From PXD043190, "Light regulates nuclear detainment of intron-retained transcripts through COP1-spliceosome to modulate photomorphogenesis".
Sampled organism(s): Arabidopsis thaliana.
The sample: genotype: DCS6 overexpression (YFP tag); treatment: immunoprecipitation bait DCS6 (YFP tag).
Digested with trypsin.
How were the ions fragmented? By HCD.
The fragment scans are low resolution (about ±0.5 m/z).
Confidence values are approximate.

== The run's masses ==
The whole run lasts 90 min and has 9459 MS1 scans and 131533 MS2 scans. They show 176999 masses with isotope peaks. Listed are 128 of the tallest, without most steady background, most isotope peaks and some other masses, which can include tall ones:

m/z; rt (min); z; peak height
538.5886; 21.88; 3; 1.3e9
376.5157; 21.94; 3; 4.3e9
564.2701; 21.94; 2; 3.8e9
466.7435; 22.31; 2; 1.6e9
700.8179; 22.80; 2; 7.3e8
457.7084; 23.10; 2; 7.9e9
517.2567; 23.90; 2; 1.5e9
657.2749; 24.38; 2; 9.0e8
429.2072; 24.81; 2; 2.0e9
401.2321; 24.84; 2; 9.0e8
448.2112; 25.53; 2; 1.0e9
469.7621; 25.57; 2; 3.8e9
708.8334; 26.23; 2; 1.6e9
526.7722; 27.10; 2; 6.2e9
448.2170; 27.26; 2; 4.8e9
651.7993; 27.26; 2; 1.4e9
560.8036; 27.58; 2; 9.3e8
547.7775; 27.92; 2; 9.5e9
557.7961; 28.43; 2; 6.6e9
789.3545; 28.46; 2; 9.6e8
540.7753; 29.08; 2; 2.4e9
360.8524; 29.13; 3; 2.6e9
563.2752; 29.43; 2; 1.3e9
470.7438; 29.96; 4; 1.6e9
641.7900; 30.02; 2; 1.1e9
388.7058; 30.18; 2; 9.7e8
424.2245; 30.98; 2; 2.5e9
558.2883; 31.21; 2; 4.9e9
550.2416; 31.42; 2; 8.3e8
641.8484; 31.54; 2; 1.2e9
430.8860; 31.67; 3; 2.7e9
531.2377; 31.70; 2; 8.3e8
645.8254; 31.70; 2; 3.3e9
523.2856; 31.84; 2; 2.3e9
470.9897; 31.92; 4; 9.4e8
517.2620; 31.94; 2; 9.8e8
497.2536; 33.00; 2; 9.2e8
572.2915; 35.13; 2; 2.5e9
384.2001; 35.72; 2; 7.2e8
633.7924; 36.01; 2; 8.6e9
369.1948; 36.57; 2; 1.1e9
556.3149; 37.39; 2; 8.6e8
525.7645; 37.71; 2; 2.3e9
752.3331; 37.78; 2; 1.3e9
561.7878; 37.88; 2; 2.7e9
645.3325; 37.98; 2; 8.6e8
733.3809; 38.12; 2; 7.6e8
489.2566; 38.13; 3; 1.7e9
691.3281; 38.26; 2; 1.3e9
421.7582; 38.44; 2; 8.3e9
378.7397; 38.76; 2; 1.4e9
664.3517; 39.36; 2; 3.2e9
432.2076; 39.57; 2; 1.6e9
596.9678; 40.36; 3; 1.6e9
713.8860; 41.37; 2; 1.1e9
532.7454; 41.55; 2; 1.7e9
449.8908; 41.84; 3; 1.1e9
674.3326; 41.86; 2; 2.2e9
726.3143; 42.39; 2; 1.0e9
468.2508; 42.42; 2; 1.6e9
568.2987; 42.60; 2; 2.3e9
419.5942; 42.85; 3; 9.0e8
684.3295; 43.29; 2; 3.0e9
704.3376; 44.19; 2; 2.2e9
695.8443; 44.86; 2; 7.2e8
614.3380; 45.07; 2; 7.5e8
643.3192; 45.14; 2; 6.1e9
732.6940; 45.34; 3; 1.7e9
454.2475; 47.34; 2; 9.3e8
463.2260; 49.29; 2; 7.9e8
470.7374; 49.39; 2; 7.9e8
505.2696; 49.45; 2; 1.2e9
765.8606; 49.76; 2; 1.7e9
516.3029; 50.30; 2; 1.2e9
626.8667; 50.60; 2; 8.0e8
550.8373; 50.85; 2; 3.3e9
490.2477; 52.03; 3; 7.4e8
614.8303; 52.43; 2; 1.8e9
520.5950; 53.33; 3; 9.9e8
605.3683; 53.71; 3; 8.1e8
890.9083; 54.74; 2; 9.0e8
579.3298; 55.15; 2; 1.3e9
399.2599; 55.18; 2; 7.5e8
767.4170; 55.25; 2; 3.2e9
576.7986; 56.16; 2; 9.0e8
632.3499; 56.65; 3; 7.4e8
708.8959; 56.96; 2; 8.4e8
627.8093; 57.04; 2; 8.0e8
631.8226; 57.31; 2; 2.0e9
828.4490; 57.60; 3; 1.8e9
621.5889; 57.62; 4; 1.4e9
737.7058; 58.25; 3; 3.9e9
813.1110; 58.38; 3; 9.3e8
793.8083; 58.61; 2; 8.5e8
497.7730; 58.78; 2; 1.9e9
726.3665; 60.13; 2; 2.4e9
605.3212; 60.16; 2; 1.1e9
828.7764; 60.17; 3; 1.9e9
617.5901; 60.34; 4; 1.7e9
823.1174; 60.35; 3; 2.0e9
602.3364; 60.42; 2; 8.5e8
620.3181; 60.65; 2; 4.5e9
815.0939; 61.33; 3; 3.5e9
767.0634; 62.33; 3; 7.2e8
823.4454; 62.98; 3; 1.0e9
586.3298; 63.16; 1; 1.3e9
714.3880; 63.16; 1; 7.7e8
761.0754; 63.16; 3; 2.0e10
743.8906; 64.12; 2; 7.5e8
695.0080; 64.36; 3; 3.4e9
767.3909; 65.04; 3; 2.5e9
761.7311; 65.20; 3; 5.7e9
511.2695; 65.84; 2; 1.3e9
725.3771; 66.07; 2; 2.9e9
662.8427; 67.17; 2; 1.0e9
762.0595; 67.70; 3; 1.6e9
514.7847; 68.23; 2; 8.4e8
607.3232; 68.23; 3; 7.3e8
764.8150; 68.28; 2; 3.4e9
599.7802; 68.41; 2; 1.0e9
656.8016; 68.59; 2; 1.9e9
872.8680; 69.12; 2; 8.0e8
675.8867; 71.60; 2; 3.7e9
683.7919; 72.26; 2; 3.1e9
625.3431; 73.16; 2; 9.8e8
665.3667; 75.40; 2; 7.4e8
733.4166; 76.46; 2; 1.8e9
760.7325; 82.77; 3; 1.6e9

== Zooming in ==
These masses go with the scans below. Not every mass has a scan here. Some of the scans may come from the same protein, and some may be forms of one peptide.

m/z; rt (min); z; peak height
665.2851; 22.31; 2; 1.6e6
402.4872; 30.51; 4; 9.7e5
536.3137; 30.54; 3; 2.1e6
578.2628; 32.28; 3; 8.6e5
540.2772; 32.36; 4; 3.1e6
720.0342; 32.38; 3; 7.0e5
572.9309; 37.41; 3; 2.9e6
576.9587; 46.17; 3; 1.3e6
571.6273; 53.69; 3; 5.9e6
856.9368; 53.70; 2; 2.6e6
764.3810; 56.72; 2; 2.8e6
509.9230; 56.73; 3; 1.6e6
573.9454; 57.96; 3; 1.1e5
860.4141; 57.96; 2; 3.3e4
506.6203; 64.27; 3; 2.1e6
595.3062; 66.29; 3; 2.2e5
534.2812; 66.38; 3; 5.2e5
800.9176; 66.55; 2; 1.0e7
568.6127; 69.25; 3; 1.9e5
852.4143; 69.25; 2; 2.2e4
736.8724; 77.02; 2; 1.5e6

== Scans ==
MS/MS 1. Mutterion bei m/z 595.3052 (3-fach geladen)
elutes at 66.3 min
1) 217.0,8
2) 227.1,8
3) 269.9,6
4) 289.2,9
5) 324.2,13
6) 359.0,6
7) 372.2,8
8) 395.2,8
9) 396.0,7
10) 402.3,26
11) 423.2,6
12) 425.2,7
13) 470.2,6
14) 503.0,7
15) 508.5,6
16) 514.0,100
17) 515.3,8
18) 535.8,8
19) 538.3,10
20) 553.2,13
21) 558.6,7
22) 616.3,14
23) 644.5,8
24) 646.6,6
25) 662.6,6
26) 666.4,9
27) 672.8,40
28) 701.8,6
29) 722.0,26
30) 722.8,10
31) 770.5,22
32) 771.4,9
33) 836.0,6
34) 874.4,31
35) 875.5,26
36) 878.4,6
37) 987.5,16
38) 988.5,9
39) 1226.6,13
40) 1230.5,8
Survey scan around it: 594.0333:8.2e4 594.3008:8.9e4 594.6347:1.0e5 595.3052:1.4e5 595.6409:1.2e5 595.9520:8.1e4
Leading candidate: EDPVLDKIDDELLNR (99%)
Interpreted peaks:
y13+++	514.0
y11++	672.8
y7+	874.4
y3+	402.3
y12++	722.0
y13++	770.5
y8+	987.5
y10++	616.3
b3-H2O+	324.2
y8+ isotope	988.5
y2+	289.2
y10+	1230.5
b2-H2O+	227.1
y4+	515.3
y5+	644.5
a2+	217.0
y9++	558.6
b4-H2O+	423.2

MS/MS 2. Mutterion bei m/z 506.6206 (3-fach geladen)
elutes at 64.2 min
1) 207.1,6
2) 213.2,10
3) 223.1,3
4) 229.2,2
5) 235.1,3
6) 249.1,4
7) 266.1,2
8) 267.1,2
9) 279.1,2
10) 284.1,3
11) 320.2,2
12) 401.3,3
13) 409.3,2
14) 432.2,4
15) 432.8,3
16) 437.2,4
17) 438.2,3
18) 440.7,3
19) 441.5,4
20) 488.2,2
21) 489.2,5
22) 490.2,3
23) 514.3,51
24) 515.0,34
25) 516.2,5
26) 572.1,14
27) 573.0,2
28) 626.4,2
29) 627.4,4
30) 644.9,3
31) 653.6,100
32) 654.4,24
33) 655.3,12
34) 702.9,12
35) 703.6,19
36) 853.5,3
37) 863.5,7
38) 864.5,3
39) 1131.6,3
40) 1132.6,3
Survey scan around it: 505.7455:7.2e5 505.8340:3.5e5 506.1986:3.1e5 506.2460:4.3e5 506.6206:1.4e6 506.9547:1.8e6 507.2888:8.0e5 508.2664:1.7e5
Leading candidate: LVVVKNLPYADMR (75%)
Interpreted peaks:
y11++	653.6
b9++	514.3
y12++	702.9
b2+	213.2
b8+	863.5
b8+ isotope	864.5

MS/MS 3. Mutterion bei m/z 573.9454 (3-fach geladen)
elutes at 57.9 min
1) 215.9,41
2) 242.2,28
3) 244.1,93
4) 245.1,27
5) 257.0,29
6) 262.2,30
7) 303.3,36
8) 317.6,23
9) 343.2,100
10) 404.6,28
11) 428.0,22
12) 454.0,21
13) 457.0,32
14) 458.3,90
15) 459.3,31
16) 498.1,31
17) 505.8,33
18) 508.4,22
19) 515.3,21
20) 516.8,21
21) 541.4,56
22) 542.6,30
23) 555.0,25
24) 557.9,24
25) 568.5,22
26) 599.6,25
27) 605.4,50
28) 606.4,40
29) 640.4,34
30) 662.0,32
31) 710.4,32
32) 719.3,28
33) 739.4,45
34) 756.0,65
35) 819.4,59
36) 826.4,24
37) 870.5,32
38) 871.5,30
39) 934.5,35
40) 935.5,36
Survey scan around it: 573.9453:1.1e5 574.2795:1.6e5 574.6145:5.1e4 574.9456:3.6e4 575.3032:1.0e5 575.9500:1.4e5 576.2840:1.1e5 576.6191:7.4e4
Leading candidate: NEVTAGDVDDVM[Oxidation]GILR (99%)
Interpreted peaks:
b3+	343.2
b2+	244.1
y4+	458.3
y7+	819.4
y5+	605.4
y14++	739.4
y5++	303.3
y8+	934.5
y4+ isotope	459.3
b5+	515.3

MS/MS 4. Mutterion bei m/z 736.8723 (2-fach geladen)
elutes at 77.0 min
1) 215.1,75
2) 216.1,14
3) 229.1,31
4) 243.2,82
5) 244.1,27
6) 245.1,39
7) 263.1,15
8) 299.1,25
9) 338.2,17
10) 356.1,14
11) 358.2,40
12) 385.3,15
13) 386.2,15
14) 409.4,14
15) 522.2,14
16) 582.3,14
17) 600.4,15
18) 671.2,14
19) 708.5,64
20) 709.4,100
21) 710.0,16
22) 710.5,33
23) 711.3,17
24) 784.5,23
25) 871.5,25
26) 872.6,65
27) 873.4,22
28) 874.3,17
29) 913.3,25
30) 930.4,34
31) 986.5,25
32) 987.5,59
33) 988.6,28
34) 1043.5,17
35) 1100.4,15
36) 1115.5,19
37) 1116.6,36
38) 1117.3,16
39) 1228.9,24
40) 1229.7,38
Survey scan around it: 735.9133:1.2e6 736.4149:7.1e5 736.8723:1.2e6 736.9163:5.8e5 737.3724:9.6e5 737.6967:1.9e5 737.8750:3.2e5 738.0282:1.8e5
Leading candidate: LEWGNSDQLGQIL (99%)
Interpreted peaks:
b2+	243.2
a2+	215.1
y9+	987.5
y2+	245.1
b8+	930.4
y9+ isotope	988.6
b8-NH3+	913.3
y8+	873.4
b9+	1043.5
b10+	1100.4
b5+	600.4
b5-H2O+	582.3
y3-NH3+	356.1

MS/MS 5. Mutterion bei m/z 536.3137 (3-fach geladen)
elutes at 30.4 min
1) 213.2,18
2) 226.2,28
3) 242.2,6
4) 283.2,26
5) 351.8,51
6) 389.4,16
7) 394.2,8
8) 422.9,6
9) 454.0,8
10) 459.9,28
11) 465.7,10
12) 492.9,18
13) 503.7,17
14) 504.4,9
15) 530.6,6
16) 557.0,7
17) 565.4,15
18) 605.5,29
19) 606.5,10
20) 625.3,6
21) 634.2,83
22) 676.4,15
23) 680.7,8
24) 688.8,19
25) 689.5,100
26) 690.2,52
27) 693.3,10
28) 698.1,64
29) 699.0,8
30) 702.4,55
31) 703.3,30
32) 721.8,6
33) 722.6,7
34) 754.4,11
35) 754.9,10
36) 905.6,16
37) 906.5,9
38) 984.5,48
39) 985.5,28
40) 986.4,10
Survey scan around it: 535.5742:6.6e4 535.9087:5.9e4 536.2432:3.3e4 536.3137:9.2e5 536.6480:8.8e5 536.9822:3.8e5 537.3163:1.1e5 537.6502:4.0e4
Leading candidate: VIQGPKPGKPTDLTR (99%)
Interpreted peaks:
y12++	634.2
y13++	698.1
y6+	702.4
y6++ or b7-H2O++	351.8
y9+	984.5
y6+ isotope	703.3
y9+ isotope	985.5
y9++ or b10-H2O++	492.9
b2+	213.2
y14+++	503.7
b9+	905.6
y3+ or b8++	389.4
y14++	754.4
y13+++	465.7
y4+	504.4
b9+ isotope	906.5
y10++	557.0
y12+++	422.9
precursor-H2O+++	530.6

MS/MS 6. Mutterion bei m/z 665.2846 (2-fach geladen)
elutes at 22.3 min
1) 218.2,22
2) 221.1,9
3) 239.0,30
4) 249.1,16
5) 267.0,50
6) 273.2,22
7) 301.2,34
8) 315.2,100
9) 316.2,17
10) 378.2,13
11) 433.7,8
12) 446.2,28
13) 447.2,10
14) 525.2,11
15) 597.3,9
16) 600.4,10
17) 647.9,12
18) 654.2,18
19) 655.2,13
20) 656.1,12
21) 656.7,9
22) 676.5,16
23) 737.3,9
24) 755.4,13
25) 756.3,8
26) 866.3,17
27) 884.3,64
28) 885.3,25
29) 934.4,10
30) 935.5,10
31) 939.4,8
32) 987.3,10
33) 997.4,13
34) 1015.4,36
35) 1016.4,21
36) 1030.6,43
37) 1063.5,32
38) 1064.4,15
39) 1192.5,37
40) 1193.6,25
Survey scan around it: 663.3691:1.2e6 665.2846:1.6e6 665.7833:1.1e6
Leading candidate: HEEEETEMPAK (99%)
Interpreted peaks:
y3+	315.2
b7+	884.3
b2+	267.0
y10+	1192.5
b8+	1015.4
y9+	1063.5
a2+	239.0
y4+	446.2
b7+ isotope	885.3
y10+ isotope	1193.6
y2+	218.2
b8+ isotope	1016.4
b5+	654.2
b7-H2O+	866.3
y6+	676.5
b2-H2O+	249.1
y9+ isotope	1064.4
b6+	755.4
b8-H2O+	997.4
b3-H2O+	378.2
b4+	525.2
y8+	934.4
y4+ isotope	447.2
b6-H2O+	737.3
b6+ isotope	756.3

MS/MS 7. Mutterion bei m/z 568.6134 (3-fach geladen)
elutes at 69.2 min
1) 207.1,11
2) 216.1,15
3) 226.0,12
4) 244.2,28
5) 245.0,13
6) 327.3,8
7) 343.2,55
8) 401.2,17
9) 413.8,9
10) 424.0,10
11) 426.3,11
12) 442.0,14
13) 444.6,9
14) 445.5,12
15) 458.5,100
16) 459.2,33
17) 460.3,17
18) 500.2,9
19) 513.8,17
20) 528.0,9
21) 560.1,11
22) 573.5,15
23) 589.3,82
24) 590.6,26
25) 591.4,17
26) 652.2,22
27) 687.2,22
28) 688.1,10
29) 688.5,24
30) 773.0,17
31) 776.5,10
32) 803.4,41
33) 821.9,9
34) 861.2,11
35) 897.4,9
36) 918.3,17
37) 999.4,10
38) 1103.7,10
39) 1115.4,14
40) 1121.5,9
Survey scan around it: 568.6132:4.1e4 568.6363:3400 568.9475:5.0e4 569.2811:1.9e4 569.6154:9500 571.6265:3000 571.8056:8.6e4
Against scan 3, the neutral mass is about 16.00 Da lighter. The peaks in common include that scan's b2+, b3+ and y4+. Moved by the same mass: that scan's y5+ to 589.3, y7+ to 803.4, y8+ to 918.3.
Leading candidate: NEVTAGDVDDVMGILR (99%)
Interpreted peaks:
y4+	458.5
y5+	589.3
b3+	343.2
y7+	803.4
b2+	244.2
y6+	688.5
b13++	652.2
b7+	687.2
y8+	918.3
y3+	401.2
a2+	216.1
b11+	1115.4
b2-H2O+	226.0
b7+ isotope	688.1

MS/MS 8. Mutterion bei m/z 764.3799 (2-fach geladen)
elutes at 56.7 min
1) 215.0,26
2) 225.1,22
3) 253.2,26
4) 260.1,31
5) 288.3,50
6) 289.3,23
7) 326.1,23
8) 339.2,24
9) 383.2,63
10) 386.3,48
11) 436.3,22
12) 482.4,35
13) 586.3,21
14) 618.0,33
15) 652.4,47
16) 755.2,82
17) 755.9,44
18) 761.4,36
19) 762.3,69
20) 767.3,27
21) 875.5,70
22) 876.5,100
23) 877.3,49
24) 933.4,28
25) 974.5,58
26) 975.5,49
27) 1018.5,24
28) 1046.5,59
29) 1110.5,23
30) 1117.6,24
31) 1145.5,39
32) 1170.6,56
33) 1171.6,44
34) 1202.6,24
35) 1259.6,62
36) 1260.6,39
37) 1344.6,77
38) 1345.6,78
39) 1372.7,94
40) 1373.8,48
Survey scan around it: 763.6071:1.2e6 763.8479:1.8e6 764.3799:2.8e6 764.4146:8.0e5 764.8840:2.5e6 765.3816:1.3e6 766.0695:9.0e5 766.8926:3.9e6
Leading candidate: RGGDFIDDGLVGGIH (99%)
Interpreted peaks:
b8+	876.5
b14+	1372.7
precursor-H2O++	755.2
y4+	383.2
b13+	1259.6
b10+	1046.5
b8+ isotope	877.3
b14+ isotope	1373.8
b4+	386.3
y7+	652.4
b11+	1145.5
b13+ isotope	1260.6
b7+	761.4
y5+	482.4
b9+	933.4
y8+	767.3
b3-H2O+	253.2
a11+	1117.6
a10+	1018.5
b12+	1202.6
y3+	326.1

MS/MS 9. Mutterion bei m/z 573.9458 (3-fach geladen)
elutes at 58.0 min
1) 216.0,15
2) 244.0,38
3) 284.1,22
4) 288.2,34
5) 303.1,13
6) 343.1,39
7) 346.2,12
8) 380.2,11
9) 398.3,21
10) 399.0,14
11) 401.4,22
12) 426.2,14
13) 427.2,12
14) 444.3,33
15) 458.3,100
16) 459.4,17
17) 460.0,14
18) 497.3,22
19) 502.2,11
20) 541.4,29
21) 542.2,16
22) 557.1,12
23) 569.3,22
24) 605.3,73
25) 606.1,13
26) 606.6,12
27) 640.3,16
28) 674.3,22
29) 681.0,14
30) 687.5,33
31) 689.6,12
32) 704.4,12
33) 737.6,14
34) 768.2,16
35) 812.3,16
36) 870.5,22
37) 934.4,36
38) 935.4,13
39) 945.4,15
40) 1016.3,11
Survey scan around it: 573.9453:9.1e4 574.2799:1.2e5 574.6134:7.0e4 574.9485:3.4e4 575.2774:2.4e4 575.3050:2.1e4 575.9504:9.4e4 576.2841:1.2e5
Same precursor as scan 3 and at about the same time. The peaks in common include that scan's b2+, b3+, y4+, y5+ and y8+.
Leading candidate: NEVTAGDVDDVM[Oxidation]GILR (99%)
Interpreted peaks:
y4+	458.3
y5+	605.3
b3+	343.1
b2+	244.0
y8+	934.4
y2+	288.2
b4+	444.3
y3+	401.4
y4+ isotope	459.4
a2+	216.0
b4-H2O+	426.2
y5+ isotope	606.1
y8+ isotope	935.4
y6+	704.4
y13++	689.6
b10+	1016.3

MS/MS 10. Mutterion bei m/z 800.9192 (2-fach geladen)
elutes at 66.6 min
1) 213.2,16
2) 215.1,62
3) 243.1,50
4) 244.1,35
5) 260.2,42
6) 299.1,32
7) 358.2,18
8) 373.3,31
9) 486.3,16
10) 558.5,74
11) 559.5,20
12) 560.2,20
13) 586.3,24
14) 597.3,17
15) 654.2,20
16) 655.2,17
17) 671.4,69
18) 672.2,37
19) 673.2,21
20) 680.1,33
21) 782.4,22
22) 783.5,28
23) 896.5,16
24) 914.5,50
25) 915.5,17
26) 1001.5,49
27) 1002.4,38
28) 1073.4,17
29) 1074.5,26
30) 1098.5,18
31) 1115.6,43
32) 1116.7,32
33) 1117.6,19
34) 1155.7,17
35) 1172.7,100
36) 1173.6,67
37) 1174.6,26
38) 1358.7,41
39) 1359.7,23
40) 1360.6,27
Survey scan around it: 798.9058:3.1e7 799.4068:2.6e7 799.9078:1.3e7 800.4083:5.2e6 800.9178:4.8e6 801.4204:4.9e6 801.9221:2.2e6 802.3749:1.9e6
Relative to scan 4, the neutral mass is about 128.09 Da heavier. The peaks in common include scan 4's b2+. Moved by the same mass: that scan's y2+ to 373.3 (y3+ here), y8+ to 1001.5 (y9+ here), y9+ to 1115.6 (y10+ here).
Leading candidate: LEWGNSDQLGQILK (99%)
Interpreted peaks:
y11+	1172.7
y5+ or y10++	558.5
y6+	671.4
y11+ isotope	1173.6
a2+	215.1
b2+	243.1
y8+	914.5
y9+	1001.5
y10+	1115.6
y2+	260.2
y12+	1358.7
y9+ isotope	1002.4
y12++	680.1
y10+ isotope	1116.7
y3+	373.3
y12+ isotope	1359.7
y7-NH3+	782.4
y10-NH3+	1098.5
y8+ isotope	915.5
b4+	486.3
y8-H2O+	896.5

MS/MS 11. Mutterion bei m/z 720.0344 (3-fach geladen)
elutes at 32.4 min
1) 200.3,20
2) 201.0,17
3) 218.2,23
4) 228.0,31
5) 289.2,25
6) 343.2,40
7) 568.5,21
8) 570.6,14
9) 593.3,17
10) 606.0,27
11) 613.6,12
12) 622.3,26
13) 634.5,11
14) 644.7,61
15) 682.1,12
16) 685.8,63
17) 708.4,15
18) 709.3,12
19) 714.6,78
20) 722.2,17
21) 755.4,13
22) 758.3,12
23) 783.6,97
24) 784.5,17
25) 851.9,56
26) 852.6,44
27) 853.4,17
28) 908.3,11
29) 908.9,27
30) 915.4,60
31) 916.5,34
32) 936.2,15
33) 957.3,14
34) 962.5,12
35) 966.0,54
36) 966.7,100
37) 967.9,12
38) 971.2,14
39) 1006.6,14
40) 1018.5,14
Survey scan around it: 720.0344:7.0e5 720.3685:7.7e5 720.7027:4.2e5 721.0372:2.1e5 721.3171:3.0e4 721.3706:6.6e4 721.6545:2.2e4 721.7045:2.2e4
Leading candidate: NIDLHGHSSGPKPSAELEAAK (99%)
Interpreted peaks:
y16++	783.6
b14++	714.6
y19+++	644.7
y9+	915.4
y17++	851.9
y19++	966.0
b3+	343.2
y9+ isotope	916.5
b2+	228.0
y18++	908.9
b12++ or a6+	622.3
y3+	289.2
y2+	218.2
y17+++	568.5
b5+	593.3
b10+	1018.5
b20++	1006.6
b19++	971.2
y20+++	682.1

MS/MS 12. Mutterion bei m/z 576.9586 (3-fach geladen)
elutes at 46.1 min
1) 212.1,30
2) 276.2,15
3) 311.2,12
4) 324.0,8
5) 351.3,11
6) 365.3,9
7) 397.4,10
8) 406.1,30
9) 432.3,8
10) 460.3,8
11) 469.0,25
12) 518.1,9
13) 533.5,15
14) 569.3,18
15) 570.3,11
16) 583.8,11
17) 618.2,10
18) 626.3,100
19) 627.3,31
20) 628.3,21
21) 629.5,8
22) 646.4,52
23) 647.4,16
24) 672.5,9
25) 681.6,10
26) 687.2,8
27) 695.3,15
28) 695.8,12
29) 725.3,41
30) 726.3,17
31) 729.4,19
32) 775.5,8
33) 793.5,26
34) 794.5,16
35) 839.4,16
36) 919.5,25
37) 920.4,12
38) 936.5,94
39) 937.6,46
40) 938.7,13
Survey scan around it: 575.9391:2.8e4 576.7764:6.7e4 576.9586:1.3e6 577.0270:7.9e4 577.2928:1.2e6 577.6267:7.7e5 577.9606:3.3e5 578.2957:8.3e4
Leading candidate: FKGVTLM[Oxidation]PNVGYGSDK (99%)
Interpreted peaks:
y6+	626.3
y9+	936.5
b6+	646.4
y9+ isotope	937.6
y7+	725.3
y6+ isotope	627.3
y4+	406.1
b7+	793.5
y9-NH3+	919.5
y9++	469.0
y5+	569.3
y7+ isotope	726.3
b7+ isotope	794.5
b6+ isotope	647.4
y8+	839.4
b2+	276.2
b5+ or y10-H2O++	533.5
y9-NH3+ isotope	920.4
b7++	397.4
b4+	432.3
b6++	324.0
b7-H2O+	775.5

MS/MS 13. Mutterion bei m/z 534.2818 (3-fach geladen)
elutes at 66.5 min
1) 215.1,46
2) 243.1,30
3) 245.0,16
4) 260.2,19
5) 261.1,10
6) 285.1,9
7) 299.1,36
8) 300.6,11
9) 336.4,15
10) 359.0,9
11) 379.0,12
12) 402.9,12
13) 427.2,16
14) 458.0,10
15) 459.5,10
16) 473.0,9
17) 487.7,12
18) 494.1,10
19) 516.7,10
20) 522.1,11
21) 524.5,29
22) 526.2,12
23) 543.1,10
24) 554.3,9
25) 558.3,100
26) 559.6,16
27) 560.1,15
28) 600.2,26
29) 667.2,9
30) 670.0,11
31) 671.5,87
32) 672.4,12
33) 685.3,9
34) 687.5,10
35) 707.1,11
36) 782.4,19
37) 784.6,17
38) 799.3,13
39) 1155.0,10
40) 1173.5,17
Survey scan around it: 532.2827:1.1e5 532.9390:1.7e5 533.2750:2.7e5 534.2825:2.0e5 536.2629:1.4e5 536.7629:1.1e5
Leading candidate: LEWGNSDQLGQILK (99%)
Interpreted peaks:
y5+	558.3
y6+ or b12++	671.5
a2+	215.1
b2+	243.1
b5+	600.2
y2+	260.2
y7-NH3+	782.4
y6++	336.4
y7+	799.3
b9++	522.1
b5++	300.6
y8++	458.0

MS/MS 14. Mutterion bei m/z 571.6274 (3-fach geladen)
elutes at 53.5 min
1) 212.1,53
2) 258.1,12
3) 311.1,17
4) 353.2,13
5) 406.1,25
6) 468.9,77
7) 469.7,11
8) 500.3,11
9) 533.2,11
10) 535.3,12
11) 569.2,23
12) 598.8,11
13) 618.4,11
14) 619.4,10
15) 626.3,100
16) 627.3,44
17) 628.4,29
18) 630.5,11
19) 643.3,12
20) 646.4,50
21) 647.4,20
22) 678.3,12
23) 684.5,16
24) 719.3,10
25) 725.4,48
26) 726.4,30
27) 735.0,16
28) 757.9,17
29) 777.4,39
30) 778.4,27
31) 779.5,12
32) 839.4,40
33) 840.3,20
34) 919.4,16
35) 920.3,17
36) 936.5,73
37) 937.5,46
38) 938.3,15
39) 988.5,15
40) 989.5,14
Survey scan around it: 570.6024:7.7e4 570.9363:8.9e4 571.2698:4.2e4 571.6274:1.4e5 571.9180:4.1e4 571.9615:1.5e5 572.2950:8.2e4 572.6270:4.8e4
Against scan 12, this peptide measures about 15.99 Da lighter. The peaks in common include that scan's b6+, y4+, y5+, y6+, y7+, y8+, y9+ and y9++. Moved by the same mass: scan 12's b7+ to 777.4.
Leading candidate: FKGVTLMPNVGYGSDK (99%)
Interpreted peaks:
y6+	626.3
y9++	468.9
y9+	936.5
b6+	646.4
y7+	725.4
y9+ isotope	937.5
y6+ isotope	627.3
y8+	839.4
b7+	777.4
y4+	406.1
y5+	569.2
b6+ isotope	647.4
y8+ isotope	840.3
y9-NH3+	919.4
b9+	988.5
b2-H2O+ or b5-H2O++	258.1
b10-H2O++	535.3
a6+	618.4
y14++	719.3

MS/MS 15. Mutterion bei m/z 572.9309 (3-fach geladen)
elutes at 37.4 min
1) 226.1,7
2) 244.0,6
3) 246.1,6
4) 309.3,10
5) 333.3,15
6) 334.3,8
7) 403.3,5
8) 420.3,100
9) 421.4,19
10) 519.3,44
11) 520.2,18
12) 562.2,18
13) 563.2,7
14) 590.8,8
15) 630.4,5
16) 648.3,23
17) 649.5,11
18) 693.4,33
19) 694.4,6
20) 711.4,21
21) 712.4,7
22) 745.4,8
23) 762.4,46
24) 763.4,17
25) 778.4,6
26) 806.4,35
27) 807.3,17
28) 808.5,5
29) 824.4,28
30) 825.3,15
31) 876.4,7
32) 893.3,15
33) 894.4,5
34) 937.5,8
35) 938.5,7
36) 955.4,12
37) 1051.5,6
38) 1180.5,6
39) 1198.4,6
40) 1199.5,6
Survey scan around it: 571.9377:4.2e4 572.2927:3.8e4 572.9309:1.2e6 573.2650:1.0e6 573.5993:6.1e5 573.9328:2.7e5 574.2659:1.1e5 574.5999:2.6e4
Leading candidate: EGAQHGMLMNEVSGTR (90%)
Interpreted peaks:
y4+	420.3
y7+	762.4
y5+	519.3
b8-H2O+	806.4
b8+	824.4
y6+	648.3
b7+	711.4
y4+ isotope	421.4
b6-H2O+	562.2
y5+ isotope	520.2
y7+ isotope	763.4
b8-H2O+ isotope	807.3
y3+	333.3
y8+	893.3
b8+ isotope	825.3
b9+	955.4
b11-H2O++	590.8
y7-NH3+	745.4
b9-H2O+	937.5
y8-NH3+	876.4
b10-H2O+	1051.5
b11+	1198.4
b11-H2O+	1180.5
b11+ isotope	1199.5
y4-NH3+	403.3
y8+ isotope	894.4
y6-H2O+	630.4

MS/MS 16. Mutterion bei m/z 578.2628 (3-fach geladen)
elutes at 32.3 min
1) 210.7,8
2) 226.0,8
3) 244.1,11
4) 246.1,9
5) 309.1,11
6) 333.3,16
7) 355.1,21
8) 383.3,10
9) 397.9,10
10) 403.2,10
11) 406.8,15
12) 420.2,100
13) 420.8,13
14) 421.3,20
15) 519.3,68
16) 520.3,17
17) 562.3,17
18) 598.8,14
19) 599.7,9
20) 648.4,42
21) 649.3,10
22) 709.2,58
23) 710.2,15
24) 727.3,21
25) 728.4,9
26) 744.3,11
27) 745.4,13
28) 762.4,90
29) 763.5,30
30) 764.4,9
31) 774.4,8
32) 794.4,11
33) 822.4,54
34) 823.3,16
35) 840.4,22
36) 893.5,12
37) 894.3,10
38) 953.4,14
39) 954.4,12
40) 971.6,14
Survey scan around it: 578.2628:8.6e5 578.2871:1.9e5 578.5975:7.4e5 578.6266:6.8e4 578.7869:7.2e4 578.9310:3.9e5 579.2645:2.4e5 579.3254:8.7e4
Compared with scan 15, the neutral mass is about 16.00 Da heavier. The peaks in common include that scan's y3+, y4+, y5+, y6+, y7+ and y8+. Moved by the same mass: scan 15's b7+ to 727.3, b8+ to 840.4, b9+ to 971.6.
Leading candidate: EGAQHGM[Oxidation]LMNEVSGTR (98%)
Interpreted peaks:
y4+	420.2
y7+	762.4
y5+	519.3
b7-H2O+	709.2
b8-H2O+	822.4
y6+	648.4
y7+ isotope	763.5
b8+	840.4
b7+	727.3
y5+ isotope	520.3
b6-H2O+	562.3
y3+	333.3
b8-H2O+ isotope	823.3
b7-H2O+ isotope	710.2
b11-H2O++	598.8
b9+	971.6
b9-H2O+	953.4
y7-NH3+	745.4
b8++	420.8
y8+	893.5
y6+ isotope	649.3
y4-NH3+	403.2
b7+ isotope	728.4
y14++	774.4
y4++	210.7

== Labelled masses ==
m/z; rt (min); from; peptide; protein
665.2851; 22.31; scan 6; HEEEETEMPAK; NOP5-1
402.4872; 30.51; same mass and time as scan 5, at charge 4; VIQGPKPGKPTDLTR; CLC2
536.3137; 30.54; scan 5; VIQGPKPGKPTDLTR; CLC2
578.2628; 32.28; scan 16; EGAQHGM[Oxidation]LMNEVSGTR; Methyltransferase family protein (F4IVK3)
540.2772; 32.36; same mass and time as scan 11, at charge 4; NIDLHGHSSGPKPSAELEAAK; Methyltransferase family protein (F4IVK3)
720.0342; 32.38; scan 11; NIDLHGHSSGPKPSAELEAAK; Methyltransferase family protein (F4IVK3)
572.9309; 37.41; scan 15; EGAQHGMLMNEVSGTR; Methyltransferase family protein (F4IVK3)
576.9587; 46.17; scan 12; FKGVTLM[Oxidation]PNVGYGSDK; RPL32B (or a close relative)
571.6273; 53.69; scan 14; FKGVTLMPNVGYGSDK; RPL32B (or a close relative)
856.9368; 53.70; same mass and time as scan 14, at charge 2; FKGVTLMPNVGYGSDK; RPL32B (or a close relative)
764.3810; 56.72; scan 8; RGGDFIDDGLVGGIH; ASE2
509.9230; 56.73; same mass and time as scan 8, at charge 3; RGGDFIDDGLVGGIH; ASE2
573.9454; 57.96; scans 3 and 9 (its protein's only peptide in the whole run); NEVTAGDVDDVM[Oxidation]GILR; Uncharacterized protein (A0A178V5M3) (rests on one peptide)
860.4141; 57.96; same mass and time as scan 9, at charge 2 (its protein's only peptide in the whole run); NEVTAGDVDDVM[Oxidation]GILR; Uncharacterized protein (A0A178V5M3) (rests on one peptide)
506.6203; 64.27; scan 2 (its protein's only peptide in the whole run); LVVVKNLPYADMR (uncertain); Transmembrane protein (DUF616) (F4HV06), if the peptide is right (rests on one peptide)
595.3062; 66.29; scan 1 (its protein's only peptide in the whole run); EDPVLDKIDDELLNR; GLCAT14A (rests on one peptide)
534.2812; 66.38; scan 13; LEWGNSDQLGQILK; Methyltransferase family protein (F4IVK3)
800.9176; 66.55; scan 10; LEWGNSDQLGQILK; Methyltransferase family protein (F4IVK3)
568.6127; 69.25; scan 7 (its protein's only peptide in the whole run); NEVTAGDVDDVMGILR; Uncharacterized protein (A0A178V5M3) (rests on one peptide)
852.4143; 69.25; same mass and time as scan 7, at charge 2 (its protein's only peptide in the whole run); NEVTAGDVDDVMGILR; Uncharacterized protein (A0A178V5M3) (rests on one peptide)
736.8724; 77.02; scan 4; LEWGNSDQLGQIL; Methyltransferase family protein (F4IVK3)

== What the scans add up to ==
- Scans 4, 10, 11, 13, 15 and 16: 4 peptides of Methyltransferase family protein (At2g26810, F4IVK3). These scans cover residues 123-157 and 217-232 of its 256 residues.